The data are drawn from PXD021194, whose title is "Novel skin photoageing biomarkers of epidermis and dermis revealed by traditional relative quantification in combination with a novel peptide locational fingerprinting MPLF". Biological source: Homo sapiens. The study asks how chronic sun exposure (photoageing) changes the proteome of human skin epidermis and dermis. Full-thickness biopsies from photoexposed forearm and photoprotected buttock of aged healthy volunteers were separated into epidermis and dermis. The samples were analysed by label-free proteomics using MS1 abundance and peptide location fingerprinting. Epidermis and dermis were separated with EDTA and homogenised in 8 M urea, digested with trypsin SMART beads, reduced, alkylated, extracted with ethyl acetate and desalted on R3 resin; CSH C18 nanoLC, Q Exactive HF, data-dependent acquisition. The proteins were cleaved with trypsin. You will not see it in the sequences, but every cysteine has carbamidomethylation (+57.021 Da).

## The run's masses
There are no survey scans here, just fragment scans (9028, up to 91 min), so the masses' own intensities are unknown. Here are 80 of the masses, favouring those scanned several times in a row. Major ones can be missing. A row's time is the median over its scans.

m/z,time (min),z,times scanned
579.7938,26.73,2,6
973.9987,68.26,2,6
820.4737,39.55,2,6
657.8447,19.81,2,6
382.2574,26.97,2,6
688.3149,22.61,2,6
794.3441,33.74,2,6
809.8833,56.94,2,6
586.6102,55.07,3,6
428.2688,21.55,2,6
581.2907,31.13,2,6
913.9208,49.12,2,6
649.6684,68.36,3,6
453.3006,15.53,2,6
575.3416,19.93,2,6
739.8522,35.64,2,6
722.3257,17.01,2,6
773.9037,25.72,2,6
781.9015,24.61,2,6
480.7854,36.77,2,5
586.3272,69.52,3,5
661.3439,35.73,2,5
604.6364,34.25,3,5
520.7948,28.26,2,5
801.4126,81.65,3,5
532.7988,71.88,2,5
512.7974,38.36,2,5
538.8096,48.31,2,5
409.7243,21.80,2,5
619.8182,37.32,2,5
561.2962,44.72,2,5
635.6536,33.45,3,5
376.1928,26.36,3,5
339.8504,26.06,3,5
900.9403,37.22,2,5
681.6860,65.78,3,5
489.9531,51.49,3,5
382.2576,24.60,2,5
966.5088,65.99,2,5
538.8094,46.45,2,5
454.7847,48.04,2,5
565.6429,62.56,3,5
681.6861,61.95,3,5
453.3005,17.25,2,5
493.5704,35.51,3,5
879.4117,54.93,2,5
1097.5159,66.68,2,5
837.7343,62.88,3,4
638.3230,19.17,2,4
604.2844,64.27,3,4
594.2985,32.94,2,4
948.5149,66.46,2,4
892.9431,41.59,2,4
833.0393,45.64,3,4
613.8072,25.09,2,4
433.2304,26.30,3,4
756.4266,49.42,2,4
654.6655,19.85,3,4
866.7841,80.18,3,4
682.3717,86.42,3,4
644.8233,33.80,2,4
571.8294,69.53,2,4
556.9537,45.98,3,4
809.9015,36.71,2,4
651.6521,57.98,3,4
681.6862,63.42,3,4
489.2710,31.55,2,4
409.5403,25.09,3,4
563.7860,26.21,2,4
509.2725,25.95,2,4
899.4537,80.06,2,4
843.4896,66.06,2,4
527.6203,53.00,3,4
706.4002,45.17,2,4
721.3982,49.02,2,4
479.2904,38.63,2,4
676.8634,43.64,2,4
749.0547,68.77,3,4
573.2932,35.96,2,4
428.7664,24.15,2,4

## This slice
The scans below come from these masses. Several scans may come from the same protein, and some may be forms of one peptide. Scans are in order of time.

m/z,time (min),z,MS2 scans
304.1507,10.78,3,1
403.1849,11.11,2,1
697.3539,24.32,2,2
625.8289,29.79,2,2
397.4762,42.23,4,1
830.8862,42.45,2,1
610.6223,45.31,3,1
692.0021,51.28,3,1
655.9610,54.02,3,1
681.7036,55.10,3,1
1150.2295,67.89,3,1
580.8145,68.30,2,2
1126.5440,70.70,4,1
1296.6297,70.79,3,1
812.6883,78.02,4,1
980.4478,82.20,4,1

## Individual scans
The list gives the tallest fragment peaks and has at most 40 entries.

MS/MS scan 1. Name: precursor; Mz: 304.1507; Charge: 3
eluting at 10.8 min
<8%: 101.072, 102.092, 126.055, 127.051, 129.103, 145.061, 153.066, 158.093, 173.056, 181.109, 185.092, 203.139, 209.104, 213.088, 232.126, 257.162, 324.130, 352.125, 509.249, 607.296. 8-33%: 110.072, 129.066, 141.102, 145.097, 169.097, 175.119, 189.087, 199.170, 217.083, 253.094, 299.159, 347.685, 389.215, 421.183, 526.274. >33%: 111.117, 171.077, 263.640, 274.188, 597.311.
Fragment assignments:
- 175.119: y1+
- 274.188: y2+
- 389.215: y3+
- 526.274: y4+
- 263.640: y4++
- 597.311: y5+
- 299.159: y5++
- 347.685: y6++
- 232.126: y6+++
- 217.083: b2+
- 158.093: y1-NH3+
- 257.162: y2-NH3+
- 509.249: y4-NH3+
- 189.087: a2+
- 141.102: PA-CO internal
- 169.097: PA internal
- 181.109: AH-CO internal
- 185.092: DP-CO internal
- 209.104: AH internal
- 213.088: DP internal
- 253.094: HD internal
- 324.130: AHD internal
- 421.183: DPAH internal
- 110.072: immonium H
Interpretation: TDPAHDVR
How sure: 0.99
Protein: Collagen alpha-1(VI) chain (COL6A1, P12109)

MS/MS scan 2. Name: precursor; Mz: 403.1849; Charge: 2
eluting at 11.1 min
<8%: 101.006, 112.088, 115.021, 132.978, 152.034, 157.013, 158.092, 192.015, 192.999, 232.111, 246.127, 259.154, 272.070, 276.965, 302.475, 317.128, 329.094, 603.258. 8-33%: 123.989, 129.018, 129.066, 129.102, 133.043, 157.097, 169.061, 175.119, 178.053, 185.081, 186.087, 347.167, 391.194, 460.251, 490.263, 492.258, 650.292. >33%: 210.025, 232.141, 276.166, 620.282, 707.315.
Fragment assignments:
- 175.119: y1+
- 232.141: y2+
- 347.167: y3+
- 460.251: y4+
- 620.282: y5+
- 186.087: b2+
- 603.258: y5-NH3+
- 169.061: b2-NH3+
- 329.094: b3-NH3+
- 158.092: a2+
- 112.088: immonium R-NH3
- 133.043: immonium C(cam)
Interpretation: GQCLDGR
How sure: 0.99
Protein: Tenascin-X (TNXB, P22105)

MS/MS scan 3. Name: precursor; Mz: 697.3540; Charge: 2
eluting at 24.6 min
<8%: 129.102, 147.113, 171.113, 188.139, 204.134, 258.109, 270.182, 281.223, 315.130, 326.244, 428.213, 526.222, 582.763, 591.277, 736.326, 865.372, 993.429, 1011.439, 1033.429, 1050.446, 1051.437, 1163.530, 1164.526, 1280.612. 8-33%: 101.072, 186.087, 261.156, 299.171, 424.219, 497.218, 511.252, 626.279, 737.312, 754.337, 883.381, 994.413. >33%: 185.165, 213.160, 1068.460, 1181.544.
Fragment assignments:
- 147.113: y1+
- 204.134: y2+
- 261.156: y3+
- 424.219: y4+
- 511.252: y5+
- 626.279: y6+
- 754.337: y7+
- 883.381: y8+
- 1011.439: y9+
- 1068.460: y10+
- 1181.544: y11+
- 591.277: y11++
- 1280.612: y12+
- 213.160: b2+
- 326.244: b3+
- 129.102: y1-H2O+
- 736.326: y7-H2O+
- 737.312: y7-NH3+
- 865.372: y8-H2O+
- 993.429: y9-H2O+
- 994.413: y9-NH3+
- 497.218: y9-H2O++
- 1050.446: y10-H2O+
- 1051.437: y10-NH3+
- 526.222: y10-NH3++
- 1163.530: y11-H2O+
- 1164.526: y11-NH3+
- 582.763: y11-NH3++
- 185.165: a2+
- 171.113: LG internal
- 186.087: GQ internal
- 258.109: QE internal
- 270.182: VLG internal
- 299.171: LGQ internal
- 315.130: GQE internal
- 428.213: LGQE internal
- 101.072: immonium Q
Interpretation: IVLGQEQDSYGGK
How sure: 0.99
Protein: Serum amyloid P-component (APCS, P02743)

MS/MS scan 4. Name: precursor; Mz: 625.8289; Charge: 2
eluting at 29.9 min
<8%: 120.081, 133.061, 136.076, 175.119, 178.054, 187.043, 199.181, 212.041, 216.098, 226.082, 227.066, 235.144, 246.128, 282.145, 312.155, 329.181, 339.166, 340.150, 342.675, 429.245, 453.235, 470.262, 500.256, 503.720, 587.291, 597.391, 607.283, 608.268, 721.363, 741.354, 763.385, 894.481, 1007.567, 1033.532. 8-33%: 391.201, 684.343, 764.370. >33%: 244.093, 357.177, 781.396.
Fragment assignments:
- 175.119: y1+
- 500.256: y4+
- 587.291: y5+
- 684.343: y6+
- 342.675: y6++
- 781.396: y7+
- 391.201: y7++
- 894.481: y8+
- 1007.567: y9+
- 244.093: b2+
- 357.177: b3+
- 470.262: b4+
- 763.385: y7-H2O+
- 764.370: y7-NH3+
- 226.082: b2-H2O+
- 227.066: b2-NH3+
- 339.166: b3-H2O+
- 340.150: b3-NH3+
- 453.235: b4-NH3+
- 216.098: a2+
- 329.181: a3+
- 282.145: PPS internal
- 607.283: PPSPNN internal
Interpretation: DQLLPPSPNNR
How sure: 0.99
Protein: Collagen alpha-1(VI) chain (COL6A1, P12109)

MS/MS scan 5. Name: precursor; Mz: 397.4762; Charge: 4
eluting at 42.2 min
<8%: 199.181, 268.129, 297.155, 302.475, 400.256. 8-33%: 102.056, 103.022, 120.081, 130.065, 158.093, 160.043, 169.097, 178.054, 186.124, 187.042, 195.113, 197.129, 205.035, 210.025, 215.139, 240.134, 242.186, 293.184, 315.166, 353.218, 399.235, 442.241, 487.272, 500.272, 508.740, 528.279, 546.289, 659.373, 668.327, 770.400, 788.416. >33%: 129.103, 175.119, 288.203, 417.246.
Fragment assignments:
- 175.119: y1+
- 288.203: y2+
- 417.246: y3+
- 546.289: y4+
- 659.373: y5+
- 788.416: y6+
- 487.272: y8++
- 242.186: b2+
- 500.272: b4+
- 158.093: y1-NH3+
- 399.235: y3-H2O+
- 528.279: y4-H2O+
- 770.400: y6-H2O+
- 353.218: b3-H2O+
- 186.124: GK internal
- 297.155: GKE-H2O internal
- 315.166: GKE internal
- 102.056: immonium E
Interpretation: LKEEIGKELEELR picked at isotope +1
How sure: 0.90
Protein: Apolipoprotein A-IV (APOA4, P06727)

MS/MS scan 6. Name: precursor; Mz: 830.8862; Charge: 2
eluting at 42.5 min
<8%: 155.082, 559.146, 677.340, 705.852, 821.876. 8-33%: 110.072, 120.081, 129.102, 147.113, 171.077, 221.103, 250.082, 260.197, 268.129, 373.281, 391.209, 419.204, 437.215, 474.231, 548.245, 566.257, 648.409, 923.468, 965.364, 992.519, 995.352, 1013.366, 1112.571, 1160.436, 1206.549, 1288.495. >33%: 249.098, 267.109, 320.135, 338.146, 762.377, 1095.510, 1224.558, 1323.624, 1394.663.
Fragment assignments:
- 147.113: y1+
- 260.197: y2+
- 373.281: y3+
- 648.409: y5+
- 923.468: y7+
- 1095.510: y9+
- 1224.558: y10+
- 1323.624: y11+
- 1394.663: y12+
- 267.109: b2+
- 338.146: b3+
- 437.215: b4+
- 566.257: b5+
- 1013.366: b9+
- 1160.436: b10+
- 1288.495: b11+
- 129.102: y1-H2O+
- 1206.549: y10-H2O+
- 249.098: b2-H2O+
- 320.135: b3-H2O+
- 419.204: b4-H2O+
- 548.245: b5-H2O+
- 995.352: b9-H2O+
- 821.876: p-H2O++
- 110.072: immonium H
- 120.081: immonium F
Interpretation: EHAVEGDCDFQLLK
How sure: 0.99
Protein: Alpha-2-HS-glycoprotein (AHSG, P02765)

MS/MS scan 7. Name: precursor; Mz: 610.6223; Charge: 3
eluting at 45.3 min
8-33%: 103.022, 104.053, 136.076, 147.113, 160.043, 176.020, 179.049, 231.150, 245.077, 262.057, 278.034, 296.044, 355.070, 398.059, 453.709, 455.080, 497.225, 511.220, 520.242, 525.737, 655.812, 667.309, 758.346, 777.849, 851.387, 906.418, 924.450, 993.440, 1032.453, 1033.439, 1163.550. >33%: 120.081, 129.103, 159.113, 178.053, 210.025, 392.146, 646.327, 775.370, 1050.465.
Fragment assignments:
- 147.113: y1+
- 646.327: y5+
- 775.370: y6+
- 906.418: y7+
- 453.709: y7++
- 993.440: y8+
- 497.225: y8++
- 1050.465: y9+
- 525.737: y9++
- 1163.550: y10+
- 655.812: y11++
- 777.849: y13++
- 851.387: y14++
- 520.242: b4+
- 667.309: b5+
- 924.450: b8+
- 129.103: y1-H2O+
- 758.346: y6-NH3+
- 1032.453: y9-H2O+
- 1033.439: y9-NH3+
- 245.077: ED internal
- 392.146: FED internal
- 104.053: immonium M
- 120.081: immonium F
Interpretation: KFEDFLGSMENNRDK
How sure: 0.99
Protein: Spectrin beta chain, erythrocytic (SPTB, P11277)

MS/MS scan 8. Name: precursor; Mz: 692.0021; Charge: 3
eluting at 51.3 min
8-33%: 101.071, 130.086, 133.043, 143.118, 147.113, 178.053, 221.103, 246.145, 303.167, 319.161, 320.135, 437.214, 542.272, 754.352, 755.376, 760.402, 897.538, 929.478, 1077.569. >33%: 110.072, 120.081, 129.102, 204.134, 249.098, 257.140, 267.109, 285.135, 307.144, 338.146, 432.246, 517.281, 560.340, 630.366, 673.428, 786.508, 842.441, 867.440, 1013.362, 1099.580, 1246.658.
Against scan 6, this peptide measures about 413.23 Da heavier. The peaks in common include that scan's b2+, b3+, b4+, b9+ and y1+. Shifted by that mass: scan 6's y2+ to 673.428 (y6+ here), y3+ to 786.508 (y7+ here).
Fragment assignments:
- 147.113: y1+
- 204.134: y2+
- 319.161: y3+
- 432.246: y4+
- 560.340: y5+
- 673.428: y6+
- 786.508: y7+
- 267.109: b2+
- 338.146: b3+
- 437.214: b4+
- 1013.362: b9+
- 129.102: y1-H2O+
- 130.086: y1-NH3+
- 897.538: y8-NH3+
- 249.098: b2-H2O+
- 320.135: b3-H2O+
- 101.071: immonium Q
- 110.072: immonium H
- 120.081: immonium F
- 133.043: immonium C(cam)
Interpretation: EHAVEGDCDFQLLKLDGK
How sure: 0.99
Protein: Alpha-2-HS-glycoprotein (AHSG, P02765)

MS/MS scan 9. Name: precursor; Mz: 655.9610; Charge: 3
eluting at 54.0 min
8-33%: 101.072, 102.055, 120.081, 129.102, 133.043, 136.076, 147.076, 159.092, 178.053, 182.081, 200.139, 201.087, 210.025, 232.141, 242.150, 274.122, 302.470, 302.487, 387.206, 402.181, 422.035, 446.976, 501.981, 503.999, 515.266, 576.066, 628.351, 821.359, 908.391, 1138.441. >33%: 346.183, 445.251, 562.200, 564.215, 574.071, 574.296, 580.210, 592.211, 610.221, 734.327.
Fragment assignments:
- 232.141: y2+
- 346.183: y3+
- 445.251: y4+
- 574.296: y5+
- 734.327: y6+
- 821.359: y7+
- 908.391: y8+
- 1138.441: y10+
- 242.150: b3+
- 402.181: b4+
- 515.266: b5+
- 628.351: b6+
- 101.072: a2+
- 387.206: LCL internal
- 102.055: immonium E
- 133.043: immonium C(cam)
Interpretation: GALCLLAEDDSSCEVNGR
How sure: 0.99
Protein: CCN family member 5 (CCN5, O76076)

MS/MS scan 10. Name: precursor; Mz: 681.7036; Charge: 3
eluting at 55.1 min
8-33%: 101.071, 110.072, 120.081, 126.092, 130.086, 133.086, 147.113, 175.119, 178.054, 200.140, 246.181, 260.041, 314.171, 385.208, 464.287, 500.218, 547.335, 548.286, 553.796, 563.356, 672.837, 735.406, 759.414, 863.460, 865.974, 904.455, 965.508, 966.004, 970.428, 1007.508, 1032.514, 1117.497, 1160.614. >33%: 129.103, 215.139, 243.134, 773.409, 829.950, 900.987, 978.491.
Fragment assignments:
- 175.119: y1+
- 548.286: y4+
- 904.455: y7+
- 1032.514: y8+
- 1160.614: y9+
- 773.409: y13++
- 829.950: y14++
- 900.987: y16++
- 965.508: y17++
- 243.134: b2+
- 314.171: b3+
- 385.208: b4+
- 215.139: a2+
- 200.140: AK internal
- 101.071: immonium Q
- 966.004: y17++ 13C
Interpretation: LEAALGEAKKQLQDEMLR
How sure: 0.99
Protein: Prelamin-A/C (LMNA, P02545)

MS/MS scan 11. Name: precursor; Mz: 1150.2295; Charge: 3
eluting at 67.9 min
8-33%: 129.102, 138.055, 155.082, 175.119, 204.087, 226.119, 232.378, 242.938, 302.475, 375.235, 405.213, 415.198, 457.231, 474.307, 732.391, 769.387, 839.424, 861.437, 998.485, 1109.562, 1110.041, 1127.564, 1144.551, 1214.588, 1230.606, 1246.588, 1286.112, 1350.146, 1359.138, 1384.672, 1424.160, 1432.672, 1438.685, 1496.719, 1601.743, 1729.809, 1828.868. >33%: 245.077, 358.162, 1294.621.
Fragment assignments:
- 175.119: y1+
- 375.235: y3+
- 474.307: y4+
- 1127.564: y9+
- 1214.588: y10+
- 1438.685: y12+
- 1601.743: y13+
- 1729.809: y14+
- 1828.868: y15+
- 1110.041: y19++
- 1294.621: y23++
- 1359.138: y24++
- 1432.672: y25++
- 1496.719: y26++
- 245.077: b2+
- 358.162: b3+
- 457.231: b4+
- 732.391: b6+
- 861.437: b7+
- 1230.606: b11+
- 1109.562: y9-H2O+
- 1286.112: y23-NH3++
- 1350.146: y24-H2O++
- 1424.160: y25-NH3++
- 998.485: b9-NH3+
- 1144.551: p-NH3+++
- 155.082: PG internal
- 405.213: KFE internal
Interpretation: DELVKFEPGQSYAGVVQYSHSQMQEHVSLR
How sure: 0.99
Protein: Collagen alpha-1(VI) chain (COL6A1, P12109)

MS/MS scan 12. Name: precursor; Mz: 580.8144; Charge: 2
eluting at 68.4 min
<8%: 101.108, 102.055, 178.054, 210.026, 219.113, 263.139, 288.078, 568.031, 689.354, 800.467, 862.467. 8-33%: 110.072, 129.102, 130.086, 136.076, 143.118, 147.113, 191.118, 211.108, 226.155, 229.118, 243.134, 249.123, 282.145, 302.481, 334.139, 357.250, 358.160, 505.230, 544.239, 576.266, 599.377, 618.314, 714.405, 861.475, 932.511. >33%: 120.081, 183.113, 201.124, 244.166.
Fragment assignments:
- 147.113: y1+
- 244.166: y2+
- 357.250: y3+
- 599.377: y5+
- 714.405: y6+
- 861.475: y7+
- 932.511: y8+
- 229.118: b2+
- 129.102: y1-H2O+
- 130.086: y1-NH3+
- 226.155: y2-H2O+
- 211.108: b2-H2O+
- 282.145: b3-H2O+
- 544.239: b5-H2O+
- 102.055: a1+
- 201.124: a2+
- 191.118: AF-CO internal
- 219.113: AF internal
- 243.134: LE internal
- 334.139: AFD internal
- 358.160: DLE internal
- 505.230: FDLE internal
- 101.108: immonium K
- 120.081: immonium F
Interpretation: EVAFDLEIPK
How sure: 0.99
Protein: Inter-alpha-trypsin inhibitor heavy chain H1 (ITIH1, P19827)

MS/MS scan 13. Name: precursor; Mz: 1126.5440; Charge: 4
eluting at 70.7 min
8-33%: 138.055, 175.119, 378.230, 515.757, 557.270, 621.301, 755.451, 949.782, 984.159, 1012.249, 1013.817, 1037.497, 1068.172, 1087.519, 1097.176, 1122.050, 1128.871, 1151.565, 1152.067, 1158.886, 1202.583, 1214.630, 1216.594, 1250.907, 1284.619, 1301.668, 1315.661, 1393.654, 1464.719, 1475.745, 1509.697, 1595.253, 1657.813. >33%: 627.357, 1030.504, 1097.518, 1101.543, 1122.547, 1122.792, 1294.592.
Fragment assignments:
- 175.119: y1+
- 627.357: y5+
- 755.451: y6+
- 378.230: y6++
- 1101.543: y9+
- 1214.630: y10+
- 1301.668: y11+
- 1464.719: y12+
- 1087.519: y18++
- 1151.565: y19++
- 1284.619: y21++
- 1509.697: y25++
- 1030.504: b9+
- 515.757: b9++
- 1202.583: b11+
- 1315.661: b12+
- 1657.813: b16+
- 1013.817: b27+++
- 1068.172: b28+++
- 1097.176: b29+++
- 557.270: b10-H2O++
- 1122.050: p-H2O++++
- 1097.518: b29+++ 13C
- 1152.067: y19++ 13C
Interpretation: ALCDRDVTVTAIGIGDMFHEKHESENLYSIACDKPQQVR
How sure: 0.90
Protein: Collagen alpha-2(VI) chain (COL6A2, P12110)

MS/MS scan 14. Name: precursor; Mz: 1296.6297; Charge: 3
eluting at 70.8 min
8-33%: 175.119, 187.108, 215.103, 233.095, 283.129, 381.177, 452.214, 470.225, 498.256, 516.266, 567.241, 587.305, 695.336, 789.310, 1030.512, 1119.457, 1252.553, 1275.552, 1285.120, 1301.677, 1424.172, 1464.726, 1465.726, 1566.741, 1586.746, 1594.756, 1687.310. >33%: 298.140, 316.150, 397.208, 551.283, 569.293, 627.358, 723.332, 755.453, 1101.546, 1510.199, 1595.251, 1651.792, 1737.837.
Compared with scan 13, the neutral mass is about 615.28 Da lighter. The peaks in common include that scan's y1+, y5+, y6+, y9+ and y12+. Moved by the same mass: that scan's b11+ to 587.305 (b6+ here).
Fragment assignments:
- 175.119: y1+
- 627.358: y5+
- 755.453: y6+
- 1030.512: y8+
- 1101.546: y9+
- 551.283: y9++
- 1464.726: y12+
- 1594.756: y27++
- 215.103: b2+
- 316.150: b3+
- 516.266: b5+
- 587.305: b6+
- 1586.746: b15+
- 298.140: b3-H2O+
- 397.208: b4-H2O+
- 498.256: b5-H2O+
- 569.293: b6-H2O+
- 187.108: a2+
- 1465.726: y12+ 13C
Interpretation: DVTVTAIGIGDMFHEKHESENLYSIACDKPQQVR
How sure: 0.90
Protein: Collagen alpha-2(VI) chain (COL6A2, P12110)

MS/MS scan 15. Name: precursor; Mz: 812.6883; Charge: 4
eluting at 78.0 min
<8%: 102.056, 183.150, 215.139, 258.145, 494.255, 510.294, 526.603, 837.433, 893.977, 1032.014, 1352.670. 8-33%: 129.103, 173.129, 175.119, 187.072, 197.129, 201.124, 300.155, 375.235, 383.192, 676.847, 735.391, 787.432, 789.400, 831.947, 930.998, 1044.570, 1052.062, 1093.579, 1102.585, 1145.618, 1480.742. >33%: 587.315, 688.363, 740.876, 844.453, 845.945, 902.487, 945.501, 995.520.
Fragment assignments:
- 175.119: y1+
- 375.235: y3+
- 587.315: y5+
- 688.363: y6+
- 787.432: y7+
- 844.453: y8+
- 945.501: y9+
- 1044.570: y10+
- 1145.618: y11+
- 258.145: b2+
- 676.847: b11++
- 1480.742: b12+
- 740.876: b12++
- 494.255: b12+++
- 789.400: b13++
- 526.603: b13+++
- 845.945: b14++
- 902.487: b15++
- 930.998: b16++
- 995.520: b17++
- 1052.062: b18++
- 1102.585: b19++
- 735.391: b19+++
- 837.433: b14-NH3++
- 893.977: b15-NH3++
- 1093.579: b19-H2O++
- 173.129: TV-CO internal
- 187.072: GE internal
- 197.129: LT-H2O internal
- 201.124: TV internal
- 215.139: LT internal
- 300.155: LGE internal
- 510.294: PLLGE internal
- 102.056: immonium E
Interpretation: KEEPPRPEFLEQPLLGELTVTGVTPDSLR
How sure: 0.99
Protein: Tenascin-X (TNXB, P22105)

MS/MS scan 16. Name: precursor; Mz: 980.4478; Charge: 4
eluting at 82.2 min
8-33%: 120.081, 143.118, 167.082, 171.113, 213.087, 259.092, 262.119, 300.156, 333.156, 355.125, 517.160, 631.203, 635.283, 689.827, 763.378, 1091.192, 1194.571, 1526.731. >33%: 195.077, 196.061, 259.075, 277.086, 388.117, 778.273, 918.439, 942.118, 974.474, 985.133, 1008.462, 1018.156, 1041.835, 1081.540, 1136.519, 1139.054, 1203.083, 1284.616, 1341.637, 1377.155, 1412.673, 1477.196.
Fragment assignments:
- 635.283: y5+
- 763.378: y6+
- 1008.462: y8+
- 1136.519: y9+
- 689.827: y11++
- 974.474: y16++
- 1081.540: y18++
- 1139.054: y19++
- 1203.083: y20++
- 1284.616: y21++
- 1341.637: y22++
- 1377.155: y23++
- 918.439: y23+++
- 1412.673: y24++
- 942.118: y24+++
- 1477.196: y25++
- 985.133: y25+++
- 1526.731: y26++
- 1018.156: y26+++
- 1041.835: y27+++
- 277.086: b2+
- 1194.571: y20-NH3++
- 213.087: b2-CH4SO+
- 259.075: b2-H2O+
- 388.117: b3-H2O+
- 517.160: b4-H2O+
- 631.203: b5-H2O+
- 778.273: b6-H2O+
- 143.118: AV-CO internal
- 171.113: AV internal
- 259.092: EE internal
- 262.119: NF internal
- 300.156: AVE internal
- 333.156: NFA internal
- 120.081: immonium F
Interpretation: EM(ox)EENFAVEAANYQDTIGRLQDEIQNMKEEMAR
How sure: 0.99
Protein: Vimentin (VIM, P08670)

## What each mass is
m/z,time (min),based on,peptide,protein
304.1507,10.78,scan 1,TDPAHDVR,COL6A1
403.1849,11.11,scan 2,GQCLDGR,TNXB
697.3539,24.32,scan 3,IVLGQEQDSYGGK,APCS
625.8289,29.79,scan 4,DQLLPPSPNNR,COL6A1
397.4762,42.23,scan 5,LKEEIGKELEELR picked at isotope +1,APOA4
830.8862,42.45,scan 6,EHAVEGDCDFQLLK,AHSG
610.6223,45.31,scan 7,KFEDFLGSMENNRDK,SPTB
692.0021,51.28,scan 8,EHAVEGDCDFQLLKLDGK,AHSG
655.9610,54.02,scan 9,GALCLLAEDDSSCEVNGR,CCN5
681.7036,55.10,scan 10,LEAALGEAKKQLQDEMLR,LMNA
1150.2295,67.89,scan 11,DELVKFEPGQSYAGVVQYSHSQMQEHVSLR,COL6A1
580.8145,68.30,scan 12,EVAFDLEIPK,ITIH1
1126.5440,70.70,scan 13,ALCDRDVTVTAIGIGDMFHEKHESENLYSIACDKPQQVR,COL6A2
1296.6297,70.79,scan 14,DVTVTAIGIGDMFHEKHESENLYSIACDKPQQVR,COL6A2
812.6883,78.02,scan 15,KEEPPRPEFLEQPLLGELTVTGVTPDSLR,TNXB
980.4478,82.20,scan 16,EM(ox)EENFAVEAANYQDTIGRLQDEIQNMKEEMAR,VIM

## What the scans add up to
- Scans 1, 4 and 11: 3 peptides of Collagen alpha-1(VI) chain (COL6A1, P12109). These scans cover residues 648-677, 712-722 and 865-872 of its 1028 residues.
- Scans 2 and 15: 2 peptides of Tenascin-X (TNXB, P22105). These scans cover residues 567-573 and 1250-1278 of its 4244 residues.
- Scans 6 and 8: 2 peptides of Alpha-2-HS-glycoprotein (AHSG, P02765). These scans cover residues 107-124 of its 367 residues.
- Scans 13 and 14: 2 peptides of Collagen alpha-2(VI) chain (COL6A2, P12110). These scans cover residues 746-784 of its 1019 residues.